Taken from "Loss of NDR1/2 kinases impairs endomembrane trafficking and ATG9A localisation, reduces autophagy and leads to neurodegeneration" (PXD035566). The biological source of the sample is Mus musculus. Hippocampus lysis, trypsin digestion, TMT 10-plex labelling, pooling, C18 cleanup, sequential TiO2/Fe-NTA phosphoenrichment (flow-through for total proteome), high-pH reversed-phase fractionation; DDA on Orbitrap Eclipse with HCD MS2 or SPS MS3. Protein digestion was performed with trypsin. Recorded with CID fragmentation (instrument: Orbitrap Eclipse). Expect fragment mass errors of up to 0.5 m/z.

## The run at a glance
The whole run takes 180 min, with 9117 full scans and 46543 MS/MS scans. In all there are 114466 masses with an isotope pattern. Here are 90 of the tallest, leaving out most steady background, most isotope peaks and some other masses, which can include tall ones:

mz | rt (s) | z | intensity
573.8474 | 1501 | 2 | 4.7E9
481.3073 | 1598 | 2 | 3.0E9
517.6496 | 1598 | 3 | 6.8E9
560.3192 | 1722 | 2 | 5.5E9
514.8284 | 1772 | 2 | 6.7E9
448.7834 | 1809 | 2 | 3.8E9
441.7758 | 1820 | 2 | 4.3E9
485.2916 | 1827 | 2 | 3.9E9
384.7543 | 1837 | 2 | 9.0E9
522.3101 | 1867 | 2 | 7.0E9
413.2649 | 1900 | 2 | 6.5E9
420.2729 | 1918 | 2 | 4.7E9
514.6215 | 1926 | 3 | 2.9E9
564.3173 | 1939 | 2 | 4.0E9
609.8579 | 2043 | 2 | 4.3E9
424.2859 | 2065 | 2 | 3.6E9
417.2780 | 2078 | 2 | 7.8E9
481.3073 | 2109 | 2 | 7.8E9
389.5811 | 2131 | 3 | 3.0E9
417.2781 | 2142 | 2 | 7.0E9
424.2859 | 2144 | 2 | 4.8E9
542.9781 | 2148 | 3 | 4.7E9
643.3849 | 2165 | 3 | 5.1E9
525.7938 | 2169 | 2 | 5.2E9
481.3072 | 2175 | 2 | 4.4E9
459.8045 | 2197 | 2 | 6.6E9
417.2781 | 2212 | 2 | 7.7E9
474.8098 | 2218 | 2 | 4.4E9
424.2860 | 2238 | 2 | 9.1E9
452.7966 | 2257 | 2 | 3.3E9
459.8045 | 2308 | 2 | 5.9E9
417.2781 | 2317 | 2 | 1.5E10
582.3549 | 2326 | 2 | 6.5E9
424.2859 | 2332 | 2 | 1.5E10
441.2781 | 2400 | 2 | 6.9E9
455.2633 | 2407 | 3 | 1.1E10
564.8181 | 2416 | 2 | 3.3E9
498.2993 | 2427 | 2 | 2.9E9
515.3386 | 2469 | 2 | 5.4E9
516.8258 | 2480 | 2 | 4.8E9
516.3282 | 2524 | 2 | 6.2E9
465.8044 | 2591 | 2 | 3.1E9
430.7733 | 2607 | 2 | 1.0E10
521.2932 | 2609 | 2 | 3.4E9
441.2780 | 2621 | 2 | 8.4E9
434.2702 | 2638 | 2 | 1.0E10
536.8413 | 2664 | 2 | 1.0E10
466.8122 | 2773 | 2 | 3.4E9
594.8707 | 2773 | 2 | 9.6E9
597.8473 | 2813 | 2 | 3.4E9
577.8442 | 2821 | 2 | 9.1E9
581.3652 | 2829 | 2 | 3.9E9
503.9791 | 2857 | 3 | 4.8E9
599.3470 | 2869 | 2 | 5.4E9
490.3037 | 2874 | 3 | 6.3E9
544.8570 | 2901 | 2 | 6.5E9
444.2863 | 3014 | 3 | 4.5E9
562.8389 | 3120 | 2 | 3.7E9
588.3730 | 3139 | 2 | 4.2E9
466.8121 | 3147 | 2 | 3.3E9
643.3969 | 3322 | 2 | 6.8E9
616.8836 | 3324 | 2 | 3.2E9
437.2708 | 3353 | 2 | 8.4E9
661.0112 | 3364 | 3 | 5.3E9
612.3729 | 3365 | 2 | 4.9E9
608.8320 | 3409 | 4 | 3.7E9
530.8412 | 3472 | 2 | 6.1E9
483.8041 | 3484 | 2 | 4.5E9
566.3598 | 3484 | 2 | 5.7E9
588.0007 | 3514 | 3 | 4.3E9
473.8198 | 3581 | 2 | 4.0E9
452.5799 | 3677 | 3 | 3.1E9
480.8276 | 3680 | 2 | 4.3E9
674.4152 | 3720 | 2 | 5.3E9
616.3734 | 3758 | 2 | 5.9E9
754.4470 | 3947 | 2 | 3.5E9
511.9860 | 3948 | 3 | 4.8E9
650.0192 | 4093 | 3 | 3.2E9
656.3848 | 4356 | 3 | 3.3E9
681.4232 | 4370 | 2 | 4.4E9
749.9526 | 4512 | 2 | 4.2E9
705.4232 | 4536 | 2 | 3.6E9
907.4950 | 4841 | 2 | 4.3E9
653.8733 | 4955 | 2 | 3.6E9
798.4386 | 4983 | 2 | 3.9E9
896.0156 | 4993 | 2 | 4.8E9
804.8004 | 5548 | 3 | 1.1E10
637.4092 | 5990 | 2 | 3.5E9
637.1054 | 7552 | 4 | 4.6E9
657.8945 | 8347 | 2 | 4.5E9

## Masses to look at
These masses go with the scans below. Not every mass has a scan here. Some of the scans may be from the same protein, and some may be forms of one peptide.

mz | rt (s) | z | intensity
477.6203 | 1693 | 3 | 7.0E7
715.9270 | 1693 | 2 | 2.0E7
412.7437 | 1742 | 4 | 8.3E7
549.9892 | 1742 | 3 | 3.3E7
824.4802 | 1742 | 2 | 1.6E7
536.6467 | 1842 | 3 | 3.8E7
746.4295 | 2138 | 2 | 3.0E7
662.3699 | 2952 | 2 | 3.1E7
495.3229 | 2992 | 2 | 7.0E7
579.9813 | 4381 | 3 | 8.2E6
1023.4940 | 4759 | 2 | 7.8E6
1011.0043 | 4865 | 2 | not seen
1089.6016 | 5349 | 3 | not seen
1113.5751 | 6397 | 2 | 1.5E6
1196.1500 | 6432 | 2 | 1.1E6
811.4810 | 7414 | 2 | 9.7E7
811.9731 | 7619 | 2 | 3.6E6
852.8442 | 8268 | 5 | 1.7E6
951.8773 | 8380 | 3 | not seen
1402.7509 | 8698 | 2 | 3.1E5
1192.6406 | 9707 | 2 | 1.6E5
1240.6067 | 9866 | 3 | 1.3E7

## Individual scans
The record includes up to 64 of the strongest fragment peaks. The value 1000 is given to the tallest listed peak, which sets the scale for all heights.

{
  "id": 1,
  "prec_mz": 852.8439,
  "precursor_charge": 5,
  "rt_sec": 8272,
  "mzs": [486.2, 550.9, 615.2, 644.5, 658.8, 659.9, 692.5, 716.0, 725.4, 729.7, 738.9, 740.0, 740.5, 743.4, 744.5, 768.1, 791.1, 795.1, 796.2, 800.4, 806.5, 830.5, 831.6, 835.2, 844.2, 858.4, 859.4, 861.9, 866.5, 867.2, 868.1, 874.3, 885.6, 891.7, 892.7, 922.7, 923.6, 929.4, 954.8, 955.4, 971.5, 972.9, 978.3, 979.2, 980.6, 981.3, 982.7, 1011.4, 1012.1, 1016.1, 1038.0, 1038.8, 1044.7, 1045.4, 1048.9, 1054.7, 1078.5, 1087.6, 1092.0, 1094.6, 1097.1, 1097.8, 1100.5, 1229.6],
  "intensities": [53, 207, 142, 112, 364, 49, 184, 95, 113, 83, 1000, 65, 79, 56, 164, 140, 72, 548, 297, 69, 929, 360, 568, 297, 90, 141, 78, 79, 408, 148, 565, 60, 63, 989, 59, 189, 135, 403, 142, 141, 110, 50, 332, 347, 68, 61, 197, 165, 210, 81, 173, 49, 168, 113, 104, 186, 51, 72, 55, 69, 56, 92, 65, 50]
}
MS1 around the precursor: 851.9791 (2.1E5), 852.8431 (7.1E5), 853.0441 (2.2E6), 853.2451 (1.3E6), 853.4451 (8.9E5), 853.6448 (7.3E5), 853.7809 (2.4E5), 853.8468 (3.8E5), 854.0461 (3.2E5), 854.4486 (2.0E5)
Ranking:
1. (tmt)-LADDVDLEQVANETHGHVGADLAALC(cam)SEAALQ(deam)AIRK(tmt)	0.50
2. (tmt)-LADDVDLEQ(deam)VANETHGHVGADLAALC(cam)SEAALQAIRK(tmt)	0.20
3. (tmt)-LADDVDLEQVAN(deam)ETHGHVGADLAALC(cam)SEAALQAIRK(tmt)	0.15
4. anything else	0.15
These differ only in where the modification sits.
Source protein: Transitional endoplasmic reticulum ATPase (Vcp, Q01853)
Explained peaks, taking the likeliest candidate: y8++ or b8++ (550.9) | b4+ (644.5) | y10++ (658.8) | b5-H2O+ or b18+++ (725.4) | y11++ (738.9) | b5+ (743.4) | b6+ (858.4) | b6+ isotope (859.4) | y14++ (866.5) | b7+ (971.5) | y16++ (980.6) | y17++ (1016.1) | y18++ (1044.7) | b8+ (1100.5) | y9+ (1229.6)

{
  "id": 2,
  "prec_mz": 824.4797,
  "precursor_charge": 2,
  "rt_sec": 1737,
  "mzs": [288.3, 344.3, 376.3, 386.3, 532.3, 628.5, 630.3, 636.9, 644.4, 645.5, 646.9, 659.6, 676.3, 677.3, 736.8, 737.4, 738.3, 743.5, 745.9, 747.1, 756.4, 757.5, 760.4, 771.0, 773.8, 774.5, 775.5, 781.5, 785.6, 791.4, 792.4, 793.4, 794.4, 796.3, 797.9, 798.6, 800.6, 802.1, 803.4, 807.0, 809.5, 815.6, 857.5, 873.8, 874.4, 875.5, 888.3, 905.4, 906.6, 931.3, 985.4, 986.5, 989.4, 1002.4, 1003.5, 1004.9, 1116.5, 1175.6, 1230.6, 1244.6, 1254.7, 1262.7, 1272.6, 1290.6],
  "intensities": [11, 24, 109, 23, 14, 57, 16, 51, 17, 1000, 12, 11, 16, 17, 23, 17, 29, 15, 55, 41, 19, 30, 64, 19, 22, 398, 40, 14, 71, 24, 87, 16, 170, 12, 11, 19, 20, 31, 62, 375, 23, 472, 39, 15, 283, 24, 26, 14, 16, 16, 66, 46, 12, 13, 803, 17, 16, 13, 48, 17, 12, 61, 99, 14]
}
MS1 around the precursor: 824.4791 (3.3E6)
Ranking:
1. (tmt)-RSVSDNDIRK(tmt)	0.99
Source protein: Transitional endoplasmic reticulum ATPase (Vcp, Q01853)
Explained peaks: y1+ (376.3) | b1+ (386.3) | y3-NH3+ (628.5) | b9++ (636.9) | y3+ (645.5) | b5-NH3+ (757.5) | y4+ (760.4) | b5+ (774.5) | b5+ isotope (775.5) | parent-H2O++ (815.6) | y5-NH3+ (857.5) | y5+ (874.4) | y5+ isotope (875.5) | b7-H2O+ (985.4) | b7+ (1003.5) | y9+ (1262.7) | b9+ (1272.6)

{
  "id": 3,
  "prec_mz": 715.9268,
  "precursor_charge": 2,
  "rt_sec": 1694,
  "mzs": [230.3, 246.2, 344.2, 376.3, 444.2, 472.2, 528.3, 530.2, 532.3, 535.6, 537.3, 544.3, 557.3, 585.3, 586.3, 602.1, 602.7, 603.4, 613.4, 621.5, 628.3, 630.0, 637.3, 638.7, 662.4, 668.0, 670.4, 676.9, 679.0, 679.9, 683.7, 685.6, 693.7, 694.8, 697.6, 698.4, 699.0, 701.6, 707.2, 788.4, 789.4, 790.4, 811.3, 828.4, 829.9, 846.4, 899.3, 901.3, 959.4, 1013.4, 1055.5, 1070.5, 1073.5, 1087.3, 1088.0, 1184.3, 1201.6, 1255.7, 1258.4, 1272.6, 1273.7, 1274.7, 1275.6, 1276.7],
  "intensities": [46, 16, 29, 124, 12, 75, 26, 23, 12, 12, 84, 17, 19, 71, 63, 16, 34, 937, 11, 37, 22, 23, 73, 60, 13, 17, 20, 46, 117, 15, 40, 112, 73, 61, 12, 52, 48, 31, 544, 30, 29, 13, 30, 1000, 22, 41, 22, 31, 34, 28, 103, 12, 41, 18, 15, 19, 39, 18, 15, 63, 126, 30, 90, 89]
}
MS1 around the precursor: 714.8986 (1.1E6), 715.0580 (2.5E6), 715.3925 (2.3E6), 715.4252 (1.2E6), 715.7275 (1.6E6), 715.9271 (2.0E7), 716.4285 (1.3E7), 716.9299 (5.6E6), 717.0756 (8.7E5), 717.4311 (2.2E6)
Ranking:
1. (tmt)-NQIQDARK(tmt)	0.99
Source protein: Guanine nucleotide-binding protein subunit beta-4 (Gnb4, P29387)
Explained peaks: b1+ (344.2) | y1+ (376.3) | a2+ (444.2) | b2+ (472.2) | y2+ (532.3) | a3+ (557.3) | b3+ (585.3) | y3+ (603.4) | parent-H2O++ (707.2) | b5-NH3+ (811.3) | b5+ (828.4) | y5+ (846.4) | b6+ (899.3) | y6+ (959.4) | b7+ (1055.5)

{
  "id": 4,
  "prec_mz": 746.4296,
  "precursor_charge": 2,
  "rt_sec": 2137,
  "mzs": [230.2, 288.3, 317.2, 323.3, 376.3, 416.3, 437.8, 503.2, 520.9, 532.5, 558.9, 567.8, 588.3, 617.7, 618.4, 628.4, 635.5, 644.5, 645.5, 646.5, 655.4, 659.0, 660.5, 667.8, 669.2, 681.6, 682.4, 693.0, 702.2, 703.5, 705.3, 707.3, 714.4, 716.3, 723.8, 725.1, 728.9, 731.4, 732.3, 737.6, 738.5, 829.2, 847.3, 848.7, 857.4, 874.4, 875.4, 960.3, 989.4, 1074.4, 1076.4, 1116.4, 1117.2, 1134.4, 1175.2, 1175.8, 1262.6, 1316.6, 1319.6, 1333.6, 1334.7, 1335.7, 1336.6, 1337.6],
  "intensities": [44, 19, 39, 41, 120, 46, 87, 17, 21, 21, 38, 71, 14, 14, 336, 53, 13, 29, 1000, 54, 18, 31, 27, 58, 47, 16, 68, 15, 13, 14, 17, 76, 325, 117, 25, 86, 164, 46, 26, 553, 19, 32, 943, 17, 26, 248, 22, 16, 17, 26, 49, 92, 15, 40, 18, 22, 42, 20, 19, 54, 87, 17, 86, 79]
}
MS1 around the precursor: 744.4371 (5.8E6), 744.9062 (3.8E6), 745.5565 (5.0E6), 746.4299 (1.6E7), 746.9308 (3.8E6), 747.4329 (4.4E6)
Compared with scan 2, this peptide measures about 156.10 Da lighter. The peaks in common include scan 2's y1+, y3+ and y5+. Shifted by that mass: scan 2's b5+ to 618.4 (b4+ here), b7+ to 847.3 (b6+ here), b9+ to 1116.4 (b8+ here).
Ranking:
1. (tmt)-SVSDNDIRK(tmt)	0.99
Source protein: Transitional endoplasmic reticulum ATPase (Vcp, Q01853)
Explained peaks: b1+ (317.2) | y1+ (376.3) | b2+ (416.3) | y5++ (437.8) | y2+ (532.5) | b4+ (618.4) | y3-NH3+ (628.4) | y3+ (645.5) | y3+ isotope (646.5) | b5-H2O+ (714.4) | parent-H2O++ (737.6) | b6-H2O+ (829.2) | b6+ (847.3) | y5-NH3+ (857.4) | y5+ (874.4) | y5+ isotope (875.4) | y7+ (1076.4) | b8+ (1116.4)

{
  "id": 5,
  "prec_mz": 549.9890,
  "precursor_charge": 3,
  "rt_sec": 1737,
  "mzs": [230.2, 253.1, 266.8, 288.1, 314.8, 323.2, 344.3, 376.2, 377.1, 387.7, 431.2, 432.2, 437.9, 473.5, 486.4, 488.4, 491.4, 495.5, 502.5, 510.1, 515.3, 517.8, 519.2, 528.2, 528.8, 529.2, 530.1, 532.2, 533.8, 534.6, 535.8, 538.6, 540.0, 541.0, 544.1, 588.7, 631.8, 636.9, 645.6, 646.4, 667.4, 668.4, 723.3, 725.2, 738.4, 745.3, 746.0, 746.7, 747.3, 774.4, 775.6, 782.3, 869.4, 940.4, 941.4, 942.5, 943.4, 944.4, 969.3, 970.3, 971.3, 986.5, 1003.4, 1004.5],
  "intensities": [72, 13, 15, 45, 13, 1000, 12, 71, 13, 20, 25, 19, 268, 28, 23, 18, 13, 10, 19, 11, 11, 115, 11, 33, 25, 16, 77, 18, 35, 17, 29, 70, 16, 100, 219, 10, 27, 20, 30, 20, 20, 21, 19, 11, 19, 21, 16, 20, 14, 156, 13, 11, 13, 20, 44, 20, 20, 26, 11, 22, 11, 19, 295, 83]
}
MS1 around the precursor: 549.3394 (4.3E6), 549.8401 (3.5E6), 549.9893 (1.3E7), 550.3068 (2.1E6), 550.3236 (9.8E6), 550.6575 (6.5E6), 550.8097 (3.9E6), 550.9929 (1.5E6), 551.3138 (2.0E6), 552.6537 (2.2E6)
Same neutral mass as scan 2, at another charge and at about the same time. Recurring here: scan 2's b5+, b7+, b9++, y1+ and y3+.
Ranking:
1. (tmt)-RSVSDNDIRK(tmt)	0.99
Source protein: Transitional endoplasmic reticulum ATPase (Vcp, Q01853)
Explained peaks: y3++ (323.2) | y1+ (376.2) | y1+ isotope (377.1) | b5++ (387.7) | y5++ (437.9) | b2+ (473.5) | y6-H2O++ (486.4) | parent-H2O+++ (544.1) | y9++ (631.8) | b9++ (636.9) | y3+ (645.6) | b5+ (774.4) | b5+ isotope (775.6) | b7+ (1003.4) | b7+ isotope (1004.5)

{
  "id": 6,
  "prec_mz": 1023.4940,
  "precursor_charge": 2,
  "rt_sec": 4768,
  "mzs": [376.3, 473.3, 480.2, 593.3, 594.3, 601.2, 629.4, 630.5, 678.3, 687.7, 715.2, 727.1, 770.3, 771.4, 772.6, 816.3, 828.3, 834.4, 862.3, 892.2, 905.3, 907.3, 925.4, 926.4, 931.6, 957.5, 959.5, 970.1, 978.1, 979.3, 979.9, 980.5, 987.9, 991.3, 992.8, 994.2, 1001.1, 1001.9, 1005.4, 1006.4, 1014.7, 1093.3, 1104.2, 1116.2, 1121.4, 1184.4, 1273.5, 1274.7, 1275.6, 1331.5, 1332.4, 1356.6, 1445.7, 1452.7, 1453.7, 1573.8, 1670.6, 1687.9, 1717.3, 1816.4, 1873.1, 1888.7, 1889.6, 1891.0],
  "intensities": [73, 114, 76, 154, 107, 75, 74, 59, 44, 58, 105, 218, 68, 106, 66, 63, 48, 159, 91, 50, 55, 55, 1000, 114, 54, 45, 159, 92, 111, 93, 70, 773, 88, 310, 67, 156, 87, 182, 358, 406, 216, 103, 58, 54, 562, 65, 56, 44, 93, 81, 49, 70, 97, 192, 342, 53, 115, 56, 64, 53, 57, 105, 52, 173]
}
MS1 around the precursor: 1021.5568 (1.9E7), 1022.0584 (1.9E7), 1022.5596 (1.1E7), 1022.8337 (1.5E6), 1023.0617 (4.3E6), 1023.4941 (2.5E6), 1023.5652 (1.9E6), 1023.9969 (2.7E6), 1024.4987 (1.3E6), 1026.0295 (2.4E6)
Ranking:
1. (tmt)-ENQNFC(cam)VPC(cam)YEK(tmt)	0.99
Source protein: Four and a half LIM domains protein 2 (Fhl2, O70433)
Explained peaks: y1+ (376.3) | b2+ (473.3) | y7++ (593.3) | b3+ (601.2) | b4+ (715.2) | y4+ (828.3) | a5+ (834.4) | b5+ (862.3) | y5-H2O+ (907.3) | y5+ (925.4) | y5+ isotope (926.4) | b6-NH3+ (1005.4) | y6-H2O+ (1006.4) | parent-H2O++ (1014.7) | b7+ (1121.4) | y7+ (1184.4) | y8+ (1331.5) | y8+ isotope (1332.4) | y9+ (1445.7) | b11+ (1670.6)

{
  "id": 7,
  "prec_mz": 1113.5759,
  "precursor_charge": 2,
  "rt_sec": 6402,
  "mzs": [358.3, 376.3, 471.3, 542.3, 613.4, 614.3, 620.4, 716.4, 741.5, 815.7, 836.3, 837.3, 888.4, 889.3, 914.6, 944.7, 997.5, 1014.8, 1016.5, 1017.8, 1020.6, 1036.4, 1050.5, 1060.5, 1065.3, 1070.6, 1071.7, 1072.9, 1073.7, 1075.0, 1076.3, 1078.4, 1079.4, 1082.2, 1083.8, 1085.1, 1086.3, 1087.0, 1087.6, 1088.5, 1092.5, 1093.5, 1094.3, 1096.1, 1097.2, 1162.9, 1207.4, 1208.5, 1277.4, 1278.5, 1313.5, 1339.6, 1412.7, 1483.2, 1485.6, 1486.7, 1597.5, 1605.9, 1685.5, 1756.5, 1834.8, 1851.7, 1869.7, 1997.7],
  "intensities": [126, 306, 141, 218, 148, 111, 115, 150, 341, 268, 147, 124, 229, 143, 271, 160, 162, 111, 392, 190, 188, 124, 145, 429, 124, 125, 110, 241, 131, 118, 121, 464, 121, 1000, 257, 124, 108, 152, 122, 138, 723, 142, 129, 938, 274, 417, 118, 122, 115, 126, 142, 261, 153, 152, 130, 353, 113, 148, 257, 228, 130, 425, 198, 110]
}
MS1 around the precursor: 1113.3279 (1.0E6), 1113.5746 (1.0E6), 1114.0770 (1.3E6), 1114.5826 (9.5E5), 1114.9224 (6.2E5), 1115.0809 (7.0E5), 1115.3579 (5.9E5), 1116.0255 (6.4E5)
Ranking:
1. (tmt)-QLAAQFMNGSLSEEDK(tmt)	0.99
Source protein: BH3-interacting domain death agonist (Bid, P70444)
Explained peaks: b1+ or y1-H2O+ (358.3) | y1+ (376.3) | b2+ (471.3) | b3+ (542.3) | b4+ (613.4) | y3+ (620.4) | b5+ (741.5) | y5+ (836.3) | b6+ (888.4) | b6+ isotope (889.3) | y7+ (1036.4) | b10+ (1277.4) | y11+ (1485.6)

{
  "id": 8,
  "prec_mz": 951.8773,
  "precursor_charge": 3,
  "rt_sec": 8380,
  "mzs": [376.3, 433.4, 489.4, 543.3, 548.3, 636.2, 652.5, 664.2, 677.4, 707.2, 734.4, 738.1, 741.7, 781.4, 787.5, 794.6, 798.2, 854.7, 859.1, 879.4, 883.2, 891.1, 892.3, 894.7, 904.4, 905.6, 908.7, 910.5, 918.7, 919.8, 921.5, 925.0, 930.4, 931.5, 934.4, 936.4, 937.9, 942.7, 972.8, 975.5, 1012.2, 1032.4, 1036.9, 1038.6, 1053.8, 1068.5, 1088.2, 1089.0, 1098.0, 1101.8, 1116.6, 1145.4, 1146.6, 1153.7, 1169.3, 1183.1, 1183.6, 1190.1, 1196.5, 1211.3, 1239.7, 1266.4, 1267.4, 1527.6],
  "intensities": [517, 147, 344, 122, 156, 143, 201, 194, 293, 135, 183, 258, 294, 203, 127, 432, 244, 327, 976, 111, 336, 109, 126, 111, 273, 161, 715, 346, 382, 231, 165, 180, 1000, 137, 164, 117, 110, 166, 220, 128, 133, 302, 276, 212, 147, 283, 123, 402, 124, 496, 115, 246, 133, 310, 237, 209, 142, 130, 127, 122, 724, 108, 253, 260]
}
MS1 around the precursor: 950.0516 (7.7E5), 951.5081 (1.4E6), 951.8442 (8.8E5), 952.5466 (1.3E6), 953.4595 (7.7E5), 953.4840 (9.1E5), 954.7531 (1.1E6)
Ranking:
1. (tmt)-K(tmt)LQQELEFLEVQEEYIK(tmt)	0.99
Source protein: 26S proteasome regulatory subunit 6B (Psmc4, P54775)
Explained peaks: y1+ (376.3) | y2+ (489.4) | b5++ (543.3) | y3+ (652.5) | b8++ (738.1) | y4+ (781.4) | b9++ (794.6) | b10++ (859.1) | b11++ (908.7) | y5+ (910.5) | b12++ (972.8) | b13++ (1036.9) | y6+ (1038.6) | y15-H2O++ or b5-NH3+ (1068.5) | b14++ (1101.8) | b15++ (1183.1) | b16++ (1239.7)

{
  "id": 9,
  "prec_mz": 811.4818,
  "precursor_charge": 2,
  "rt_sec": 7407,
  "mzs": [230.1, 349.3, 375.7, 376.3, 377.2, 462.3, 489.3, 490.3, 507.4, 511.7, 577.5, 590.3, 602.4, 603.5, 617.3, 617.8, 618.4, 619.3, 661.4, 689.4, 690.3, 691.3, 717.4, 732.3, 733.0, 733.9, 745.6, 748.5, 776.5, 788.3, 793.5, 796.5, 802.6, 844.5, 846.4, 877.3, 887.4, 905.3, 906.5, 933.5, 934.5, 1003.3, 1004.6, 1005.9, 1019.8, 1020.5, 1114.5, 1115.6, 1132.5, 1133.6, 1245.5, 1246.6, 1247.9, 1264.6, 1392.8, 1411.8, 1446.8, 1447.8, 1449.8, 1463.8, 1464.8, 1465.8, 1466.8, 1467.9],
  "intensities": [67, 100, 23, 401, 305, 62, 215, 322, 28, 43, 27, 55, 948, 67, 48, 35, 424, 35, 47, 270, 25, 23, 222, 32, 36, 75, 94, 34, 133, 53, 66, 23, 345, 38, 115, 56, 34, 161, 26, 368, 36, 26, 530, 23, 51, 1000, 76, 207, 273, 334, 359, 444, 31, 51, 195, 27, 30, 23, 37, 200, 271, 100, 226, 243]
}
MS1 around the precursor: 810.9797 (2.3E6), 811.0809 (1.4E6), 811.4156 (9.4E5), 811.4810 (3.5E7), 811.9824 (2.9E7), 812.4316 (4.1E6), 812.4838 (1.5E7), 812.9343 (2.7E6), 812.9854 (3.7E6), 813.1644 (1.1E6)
Ranking:
1. (tmt)-FLQASEDLLK(tmt)	0.99
Source protein: Nucleoside diphosphate kinase A (Nme1, P15532)
Explained peaks: a1+ (349.3) | y1+ (376.3) | a2+ (462.3) | y2+ (489.3) | b2+ (490.3) | a3+ (590.3) | y3+ (602.4) | y3+ isotope (603.5) | b3+ (618.4) | b3+ isotope (619.3) | a4+ (661.4) | b4+ (689.4) | b4+ isotope (690.3) | y4+ (717.4) | b5+ (776.5) | parent-H2O++ (802.6) | y5+ (846.4) | b6-H2O+ (887.4) | b6+ (905.3) | b6+ isotope (906.5) | y6+ (933.5) | y6+ isotope (934.5) | y7+ (1004.6) | b7+ (1020.5) | b8-H2O+ or y8-NH3+ (1115.6) | y8+ (1132.5) | b8+ (1133.6) | y9+ (1245.5) | b9+ (1246.6)

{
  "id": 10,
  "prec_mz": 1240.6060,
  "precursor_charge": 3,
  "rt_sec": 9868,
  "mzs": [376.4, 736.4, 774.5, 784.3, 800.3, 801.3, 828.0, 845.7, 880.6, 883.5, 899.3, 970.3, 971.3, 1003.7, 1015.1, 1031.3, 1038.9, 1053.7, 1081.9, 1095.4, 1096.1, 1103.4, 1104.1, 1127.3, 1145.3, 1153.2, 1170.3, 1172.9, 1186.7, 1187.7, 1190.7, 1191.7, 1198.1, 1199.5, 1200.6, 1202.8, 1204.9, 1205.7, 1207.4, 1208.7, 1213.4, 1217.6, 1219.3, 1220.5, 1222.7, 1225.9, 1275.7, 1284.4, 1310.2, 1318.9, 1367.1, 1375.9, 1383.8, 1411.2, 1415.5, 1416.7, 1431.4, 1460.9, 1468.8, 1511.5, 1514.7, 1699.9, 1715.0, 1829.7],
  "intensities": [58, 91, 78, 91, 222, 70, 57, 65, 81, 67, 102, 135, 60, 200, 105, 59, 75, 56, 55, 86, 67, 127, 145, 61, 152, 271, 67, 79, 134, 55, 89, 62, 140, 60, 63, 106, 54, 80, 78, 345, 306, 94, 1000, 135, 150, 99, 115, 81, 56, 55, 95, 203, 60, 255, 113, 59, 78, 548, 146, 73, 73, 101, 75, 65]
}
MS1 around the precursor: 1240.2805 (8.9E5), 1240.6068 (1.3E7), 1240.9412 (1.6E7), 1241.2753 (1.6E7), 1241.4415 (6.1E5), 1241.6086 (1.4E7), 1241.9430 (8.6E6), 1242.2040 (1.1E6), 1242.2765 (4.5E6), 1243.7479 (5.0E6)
Ranking:
1. (tmt)-K(tmt)M(ox)DLIDLEDETIDAEVMNSLAVTM(ox)DDFR	0.99
Source protein: Transitional endoplasmic reticulum ATPase (Vcp, Q01853)
Explained peaks: b9++ (774.5) | y6+ (800.3) | y6+ isotope (801.3) | y7+ (899.3) | y8+ (970.3) | y8+ isotope (971.3) | b13++ (1003.7) | b14++ (1038.9) | b15++ (1104.1) | b16++ (1153.2) | y10+ (1170.3) | b6+ (1190.7) | b6+ isotope (1191.7) | y21++ (1208.7) | b18++ or a7+ (1275.7) | y11+ (1284.4) | b19-H2O++ (1310.2) | b20-NH3++ or b20-H2O++ (1367.1) | b20++ (1375.9) | b21++ (1411.2) | y12+ (1415.5) | b22++ (1460.9) | b23++ (1511.5) | y13+ (1514.7) | b26++ (1699.9) | y16+ (1829.7)

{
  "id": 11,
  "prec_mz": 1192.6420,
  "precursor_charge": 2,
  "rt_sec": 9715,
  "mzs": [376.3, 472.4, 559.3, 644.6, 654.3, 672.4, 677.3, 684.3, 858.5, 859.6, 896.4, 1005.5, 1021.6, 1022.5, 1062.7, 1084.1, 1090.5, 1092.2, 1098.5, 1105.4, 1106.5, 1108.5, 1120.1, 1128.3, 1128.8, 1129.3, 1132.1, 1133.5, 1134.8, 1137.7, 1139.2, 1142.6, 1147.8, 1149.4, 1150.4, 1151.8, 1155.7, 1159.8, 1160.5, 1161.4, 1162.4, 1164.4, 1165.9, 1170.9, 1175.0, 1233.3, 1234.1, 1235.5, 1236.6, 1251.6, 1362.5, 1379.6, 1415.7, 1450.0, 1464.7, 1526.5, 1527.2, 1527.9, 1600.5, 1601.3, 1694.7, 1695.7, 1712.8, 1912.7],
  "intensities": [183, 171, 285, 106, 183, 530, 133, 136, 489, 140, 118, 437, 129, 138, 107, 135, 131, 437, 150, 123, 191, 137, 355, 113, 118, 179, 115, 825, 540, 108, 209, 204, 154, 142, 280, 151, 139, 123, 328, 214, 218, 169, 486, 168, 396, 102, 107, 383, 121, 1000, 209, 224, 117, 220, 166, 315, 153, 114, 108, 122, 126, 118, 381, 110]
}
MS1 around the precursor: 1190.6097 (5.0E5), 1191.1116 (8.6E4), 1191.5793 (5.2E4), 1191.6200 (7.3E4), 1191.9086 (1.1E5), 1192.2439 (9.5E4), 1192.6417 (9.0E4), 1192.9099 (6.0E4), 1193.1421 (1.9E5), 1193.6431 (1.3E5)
Ranking: no confident match

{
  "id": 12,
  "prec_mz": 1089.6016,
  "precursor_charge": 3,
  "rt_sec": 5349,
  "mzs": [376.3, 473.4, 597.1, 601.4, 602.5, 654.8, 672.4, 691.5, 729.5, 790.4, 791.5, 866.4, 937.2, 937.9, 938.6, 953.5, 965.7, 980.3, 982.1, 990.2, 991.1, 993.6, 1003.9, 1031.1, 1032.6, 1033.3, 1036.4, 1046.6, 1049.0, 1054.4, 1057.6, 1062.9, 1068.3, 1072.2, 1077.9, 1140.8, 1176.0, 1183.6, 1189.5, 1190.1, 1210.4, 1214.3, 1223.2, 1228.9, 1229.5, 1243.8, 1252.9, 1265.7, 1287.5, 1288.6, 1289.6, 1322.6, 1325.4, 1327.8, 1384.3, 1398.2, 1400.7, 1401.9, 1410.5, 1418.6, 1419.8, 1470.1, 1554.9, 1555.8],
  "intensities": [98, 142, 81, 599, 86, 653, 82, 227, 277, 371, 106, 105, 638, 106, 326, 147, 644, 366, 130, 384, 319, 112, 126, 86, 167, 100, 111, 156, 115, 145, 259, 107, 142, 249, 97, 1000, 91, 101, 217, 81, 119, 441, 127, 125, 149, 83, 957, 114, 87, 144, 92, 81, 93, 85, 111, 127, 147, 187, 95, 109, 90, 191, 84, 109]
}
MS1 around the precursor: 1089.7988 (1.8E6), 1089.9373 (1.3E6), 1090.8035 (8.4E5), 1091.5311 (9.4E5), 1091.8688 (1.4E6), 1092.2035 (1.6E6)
Ranking:
1. (tmt)-NRPNRLIVDEAINEDNSVVSLSQPK(tmt) isolated at M+1	0.75
2. anything else	0.25
Source protein: Transitional endoplasmic reticulum ATPase (Vcp, Q01853), if the peptide is right
Explained peaks: y1+ (376.3) | y2+ (473.4) | b8++ (597.1) | y3+ (601.4) | y3+ isotope (602.5) | b9++ (654.8) | y16++ (980.3) | b15++ (990.2) | b19++ (1189.5) | y10+ (1287.5)

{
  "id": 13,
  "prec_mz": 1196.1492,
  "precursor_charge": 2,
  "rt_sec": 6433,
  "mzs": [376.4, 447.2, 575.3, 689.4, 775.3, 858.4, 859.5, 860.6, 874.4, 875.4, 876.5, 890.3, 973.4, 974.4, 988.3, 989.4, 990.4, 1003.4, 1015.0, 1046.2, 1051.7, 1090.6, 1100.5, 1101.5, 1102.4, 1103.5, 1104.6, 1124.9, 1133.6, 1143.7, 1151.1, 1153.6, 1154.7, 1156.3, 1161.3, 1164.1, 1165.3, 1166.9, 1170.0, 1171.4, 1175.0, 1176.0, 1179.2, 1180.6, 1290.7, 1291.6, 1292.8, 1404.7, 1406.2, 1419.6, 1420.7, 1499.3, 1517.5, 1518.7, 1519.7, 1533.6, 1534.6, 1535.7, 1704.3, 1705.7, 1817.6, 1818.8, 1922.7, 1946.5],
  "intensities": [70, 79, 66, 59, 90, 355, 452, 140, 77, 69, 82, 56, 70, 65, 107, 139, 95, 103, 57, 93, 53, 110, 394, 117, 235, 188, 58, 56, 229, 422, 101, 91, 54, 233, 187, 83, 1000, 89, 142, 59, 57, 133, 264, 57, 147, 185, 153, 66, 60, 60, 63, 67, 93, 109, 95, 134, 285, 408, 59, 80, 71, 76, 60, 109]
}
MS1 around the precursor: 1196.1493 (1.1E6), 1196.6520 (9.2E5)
Ranking:
1. (tmt)-LQGSC(cam)VNISTEDGLLQAK(tmt)	0.90
Source protein: Protein FAM185A (Fam185a, Q7TPD2)
Explained peaks: y2+ (447.2) | y3+ (575.3) | b5+ (775.3) | y6+ (858.4) | b6+ (874.4) | y7+ (973.4) | b7+ (988.3) | b8+ (1101.5) | y8+ (1102.4) | y8+ isotope (1103.5) | b9-NH3+ (1171.4) | y10+ (1290.7) | b12+ (1533.6)

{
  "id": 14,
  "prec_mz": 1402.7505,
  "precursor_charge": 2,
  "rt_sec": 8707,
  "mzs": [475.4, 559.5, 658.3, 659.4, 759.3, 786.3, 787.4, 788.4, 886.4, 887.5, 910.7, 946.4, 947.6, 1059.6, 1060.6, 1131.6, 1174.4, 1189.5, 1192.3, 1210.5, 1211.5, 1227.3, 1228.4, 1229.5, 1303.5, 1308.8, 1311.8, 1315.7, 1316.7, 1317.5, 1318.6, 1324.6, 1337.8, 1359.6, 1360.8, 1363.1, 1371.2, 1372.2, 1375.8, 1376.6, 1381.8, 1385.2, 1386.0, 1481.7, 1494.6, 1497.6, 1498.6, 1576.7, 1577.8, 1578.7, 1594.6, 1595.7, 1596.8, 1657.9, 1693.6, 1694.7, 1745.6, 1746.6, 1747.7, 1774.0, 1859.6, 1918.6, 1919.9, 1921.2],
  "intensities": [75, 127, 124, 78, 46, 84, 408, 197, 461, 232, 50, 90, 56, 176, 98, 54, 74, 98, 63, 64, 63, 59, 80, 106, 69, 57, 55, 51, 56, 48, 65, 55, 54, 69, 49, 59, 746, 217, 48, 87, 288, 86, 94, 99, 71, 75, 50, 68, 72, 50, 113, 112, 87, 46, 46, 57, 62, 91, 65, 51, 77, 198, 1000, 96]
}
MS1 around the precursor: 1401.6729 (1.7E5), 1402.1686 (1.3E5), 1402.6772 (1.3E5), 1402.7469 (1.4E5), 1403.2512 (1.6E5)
Ranking:
1. (tmt)-ETVVEVPQVTW(kyn)EDIGGLEDVK(tmt)	0.85
2. anything else	0.15
Source protein: Transitional endoplasmic reticulum ATPase (Vcp, Q01853)
Explained peaks: y2+ (475.4) | b3+ (559.5) | b4+ (658.3) | a5+ (759.3) | b5+ (787.4) | b5+ isotope (788.4) | b6+ (886.4) | b6+ isotope (887.5) | y7+ (946.4) | y8+ (1059.6) | y8+ isotope (1060.6) | y9+ (1174.4) | b9+ (1210.5) | y10+ (1303.5) | b10+ (1311.8) | y12-H2O+ (1576.7) | y12-NH3+ (1577.8) | y12-NH3+ isotope (1578.7) | y12+ (1594.6) | y12+ isotope (1595.7) | b13+ (1745.6)

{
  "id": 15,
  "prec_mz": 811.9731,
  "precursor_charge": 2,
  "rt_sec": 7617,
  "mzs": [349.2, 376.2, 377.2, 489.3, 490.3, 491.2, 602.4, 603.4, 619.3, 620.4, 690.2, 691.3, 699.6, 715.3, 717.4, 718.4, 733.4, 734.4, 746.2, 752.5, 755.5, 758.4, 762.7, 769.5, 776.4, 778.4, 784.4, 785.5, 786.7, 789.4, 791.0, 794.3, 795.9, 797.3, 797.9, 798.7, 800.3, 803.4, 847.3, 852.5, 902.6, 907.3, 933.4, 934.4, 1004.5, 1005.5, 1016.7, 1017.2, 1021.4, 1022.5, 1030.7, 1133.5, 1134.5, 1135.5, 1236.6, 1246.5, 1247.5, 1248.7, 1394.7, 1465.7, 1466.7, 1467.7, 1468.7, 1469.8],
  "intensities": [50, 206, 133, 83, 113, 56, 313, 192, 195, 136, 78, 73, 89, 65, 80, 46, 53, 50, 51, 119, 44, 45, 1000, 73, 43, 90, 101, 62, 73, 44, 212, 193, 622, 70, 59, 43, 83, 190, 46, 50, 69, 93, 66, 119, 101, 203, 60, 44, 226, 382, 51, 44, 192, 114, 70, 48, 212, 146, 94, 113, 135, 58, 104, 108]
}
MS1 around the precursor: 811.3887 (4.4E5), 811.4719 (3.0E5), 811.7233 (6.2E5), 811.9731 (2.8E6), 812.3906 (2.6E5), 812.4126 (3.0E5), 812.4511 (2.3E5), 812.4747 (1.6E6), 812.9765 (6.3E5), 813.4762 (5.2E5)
Against scan 9, the neutral mass is about 0.98 Da heavier. Recurring here: scan 9's b2+, y1+, y2+, y3+, y4+, y6+ and y7+.
Ranking:
1. (tmt)-FLQ(deam)ASEDLLK(tmt)	0.85
2. anything else	0.15
Source protein: Nucleoside diphosphate kinase A (Nme1, P15532)
Explained peaks: a1+ (349.2) | y1+ (376.2) | b1+ (377.2) | y2+ (489.3) | b2+ (490.3) | y3+ (602.4) | b3+ (619.3) | b4+ (690.2) | y4+ (717.4) | y4+ isotope (718.4) | y6+ (933.4) | y7+ (1004.5) | b7+ (1021.4) | y8+ (1133.5) | b8+ (1134.5) | b8+ isotope (1135.5) | y9+ (1246.5) | b9+ (1247.5) | b9+ isotope (1248.7)

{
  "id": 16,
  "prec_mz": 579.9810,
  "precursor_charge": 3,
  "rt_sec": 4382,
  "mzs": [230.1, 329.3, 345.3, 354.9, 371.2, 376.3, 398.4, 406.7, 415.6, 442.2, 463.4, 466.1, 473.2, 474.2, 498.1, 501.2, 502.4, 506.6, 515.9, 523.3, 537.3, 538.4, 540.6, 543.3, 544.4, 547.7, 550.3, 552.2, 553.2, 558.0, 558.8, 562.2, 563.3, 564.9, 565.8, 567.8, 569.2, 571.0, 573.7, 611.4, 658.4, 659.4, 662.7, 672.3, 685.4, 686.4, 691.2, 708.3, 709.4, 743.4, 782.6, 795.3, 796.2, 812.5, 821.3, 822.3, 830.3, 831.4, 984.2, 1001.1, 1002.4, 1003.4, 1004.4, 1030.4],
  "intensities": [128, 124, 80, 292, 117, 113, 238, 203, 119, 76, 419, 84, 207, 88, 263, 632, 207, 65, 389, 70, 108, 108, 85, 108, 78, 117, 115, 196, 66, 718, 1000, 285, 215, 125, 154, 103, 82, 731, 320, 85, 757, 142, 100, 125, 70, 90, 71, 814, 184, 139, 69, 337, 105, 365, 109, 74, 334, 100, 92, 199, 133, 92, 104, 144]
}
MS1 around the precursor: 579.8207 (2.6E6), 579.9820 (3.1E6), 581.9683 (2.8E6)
Ranking:
1. (tmt)-ALEEASLSPLGEHR	0.99
Source protein: Connector enhancer of kinase suppressor of ras 2 (Cnksr2, Q80YA9)
Explained peaks: y7++ (398.4) | y12+++ (442.2) | b7-H2O++ (463.4) | y4+ (498.1) | b8-H2O++ (506.6) | b8++ (515.9) | b3+ (543.3) | y12++ (662.7) | b4+ (672.3) | y6-NH3+ (691.2) | y6+ (708.3) | y6+ isotope (709.4) | b5+ (743.4) | b13++ (782.6) | y7+ (795.3) | y7+ isotope (796.2) | b6+ (830.3) | b6+ isotope (831.4) | b8+ (1030.4)

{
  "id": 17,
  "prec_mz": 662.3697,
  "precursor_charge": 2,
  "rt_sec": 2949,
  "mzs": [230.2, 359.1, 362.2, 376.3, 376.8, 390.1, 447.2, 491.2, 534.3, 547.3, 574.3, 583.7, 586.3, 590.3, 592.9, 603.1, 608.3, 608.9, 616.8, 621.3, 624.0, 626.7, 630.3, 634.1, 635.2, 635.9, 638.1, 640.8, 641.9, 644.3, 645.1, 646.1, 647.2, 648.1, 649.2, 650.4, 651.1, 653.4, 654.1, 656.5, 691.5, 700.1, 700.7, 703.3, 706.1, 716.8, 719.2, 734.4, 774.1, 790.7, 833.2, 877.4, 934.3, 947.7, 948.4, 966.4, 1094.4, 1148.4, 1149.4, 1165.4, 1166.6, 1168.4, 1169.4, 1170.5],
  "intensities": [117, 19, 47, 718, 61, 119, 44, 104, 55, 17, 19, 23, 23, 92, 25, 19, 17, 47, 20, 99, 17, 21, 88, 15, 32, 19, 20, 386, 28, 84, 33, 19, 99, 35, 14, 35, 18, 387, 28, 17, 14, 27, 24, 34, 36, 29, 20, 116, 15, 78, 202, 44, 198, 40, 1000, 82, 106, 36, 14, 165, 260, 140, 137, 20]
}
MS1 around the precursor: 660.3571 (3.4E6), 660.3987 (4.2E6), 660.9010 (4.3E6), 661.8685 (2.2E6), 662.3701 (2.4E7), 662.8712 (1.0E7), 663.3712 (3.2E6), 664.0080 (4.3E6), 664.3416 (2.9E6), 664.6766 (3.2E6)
Ranking:
1. (tmt)-C(cam)GSSLVDK(tmt)	0.99
Source protein: Four and a half LIM domains protein 2 (Fhl2, O70433)
Explained peaks: a1+ (362.2) | y1+ (376.3) | b1+ (390.1) | b2+ (447.2) | y2+ (491.2) | b3+ (534.3) | y3+ (590.3) | b4+ (621.3) | parent-H2O++ (653.4) | y4+ (703.3) | b5+ (734.4) | b6+ (833.2) | y6+ (877.4) | y7+ (934.3) | b7+ (948.4)

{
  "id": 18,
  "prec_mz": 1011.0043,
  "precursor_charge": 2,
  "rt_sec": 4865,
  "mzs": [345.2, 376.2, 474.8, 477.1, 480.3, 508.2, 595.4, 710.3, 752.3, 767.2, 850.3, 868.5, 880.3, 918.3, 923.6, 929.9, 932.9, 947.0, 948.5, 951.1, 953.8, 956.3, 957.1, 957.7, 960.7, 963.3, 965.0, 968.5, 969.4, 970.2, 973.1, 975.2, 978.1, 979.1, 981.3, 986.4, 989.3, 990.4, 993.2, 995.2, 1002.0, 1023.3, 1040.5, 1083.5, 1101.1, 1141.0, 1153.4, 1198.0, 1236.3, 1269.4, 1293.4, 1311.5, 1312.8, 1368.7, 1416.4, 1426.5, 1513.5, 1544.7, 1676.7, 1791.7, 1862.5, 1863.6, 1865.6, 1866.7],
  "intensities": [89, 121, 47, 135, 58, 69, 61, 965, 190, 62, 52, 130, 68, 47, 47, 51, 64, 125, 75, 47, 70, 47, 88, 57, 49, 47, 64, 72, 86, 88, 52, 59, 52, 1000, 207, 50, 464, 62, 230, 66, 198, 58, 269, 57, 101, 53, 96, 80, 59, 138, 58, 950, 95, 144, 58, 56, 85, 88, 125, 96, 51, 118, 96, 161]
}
Ranking:
1. (tmt)-DYSDGTIC(cam)QFQTK(tmt)	0.99
Source protein: Golgin subfamily A member 7B (GOLGA7B, Q9D428)
Explained peaks: b1+ (345.2) | y1+ (376.2) | y2+ (477.1) | a2+ (480.3) | b2+ (508.2) | b3+ (595.4) | b4+ (710.3) | y4+ (752.3) | b5+ (767.2) | b6-H2O+ (850.3) | b6+ (868.5) | y5+ (880.3) | b7-H2O+ (963.3) | b7+ (981.3) | parent-H2O++ (1002.0) | y6-NH3+ (1023.3) | y6+ (1040.5) | y7+ (1153.4) | b9+ (1269.4) | y9-H2O+ (1293.4) | y9+ (1311.5) | b10+ (1416.4) | y10+ (1426.5) | y11+ (1513.5) | b11+ (1544.7) | y12+ (1676.7)

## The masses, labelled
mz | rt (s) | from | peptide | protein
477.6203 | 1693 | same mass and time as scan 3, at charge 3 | (tmt)-NQIQDARK(tmt) | Gnb4
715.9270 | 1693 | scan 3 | (tmt)-NQIQDARK(tmt) | Gnb4
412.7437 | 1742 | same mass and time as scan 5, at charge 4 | (tmt)-RSVSDNDIRK(tmt) | Vcp
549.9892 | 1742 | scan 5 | (tmt)-RSVSDNDIRK(tmt) | Vcp
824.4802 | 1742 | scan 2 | (tmt)-RSVSDNDIRK(tmt) | Vcp
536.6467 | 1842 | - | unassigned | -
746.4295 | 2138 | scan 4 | (tmt)-SVSDNDIRK(tmt) | Vcp
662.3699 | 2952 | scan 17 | (tmt)-C(cam)GSSLVDK(tmt) | Fhl2
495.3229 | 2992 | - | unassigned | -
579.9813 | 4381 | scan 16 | (tmt)-ALEEASLSPLGEHR | Cnksr2
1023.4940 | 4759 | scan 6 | (tmt)-ENQNFC(cam)VPC(cam)YEK(tmt) | Fhl2
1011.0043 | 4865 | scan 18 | (tmt)-DYSDGTIC(cam)QFQTK(tmt) | GOLGA7B
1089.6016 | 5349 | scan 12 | (tmt)-NRPNRLIVDEAINEDNSVVSLSQPK(tmt) isolated at M+1 (uncertain) | Vcp, if the peptide is right
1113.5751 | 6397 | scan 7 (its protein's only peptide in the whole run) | (tmt)-QLAAQFMNGSLSEEDK(tmt) | Bid (rests on one peptide)
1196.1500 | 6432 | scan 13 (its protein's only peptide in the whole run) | (tmt)-LQGSC(cam)VNISTEDGLLQAK(tmt) | Fam185a (rests on one peptide)
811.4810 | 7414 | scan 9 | (tmt)-FLQASEDLLK(tmt) | Nme1
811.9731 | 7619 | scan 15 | (tmt)-FLQ(deam)ASEDLLK(tmt) | Nme1
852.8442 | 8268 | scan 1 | (tmt)-LADDVDLEQVANETHGHVGADLAALC(cam)SEAALQ(deam)AIRK(tmt) (site uncertain) | Vcp
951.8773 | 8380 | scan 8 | (tmt)-K(tmt)LQQELEFLEVQEEYIK(tmt) | Psmc4
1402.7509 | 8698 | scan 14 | (tmt)-ETVVEVPQVTW(kyn)EDIGGLEDVK(tmt) | Vcp
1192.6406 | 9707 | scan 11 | unassigned | -
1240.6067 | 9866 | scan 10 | (tmt)-K(tmt)M(ox)DLIDLEDETIDAEVMNSLAVTM(ox)DDFR | Vcp

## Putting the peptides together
- Scans 1, 2, 4, 5, 10 and 14: 5 peptides of Transitional endoplasmic reticulum ATPase (Vcp, Q01853). These scans cover residues 390-453, 466-486 and 745-754 of its 806 residues. Scan 12 may belong here too.
- Scans 6 and 17: 2 peptides of Four and a half LIM domains protein 2 (Fhl2, O70433). These scans cover residues 71-78 and 145-156 of its 279 residues.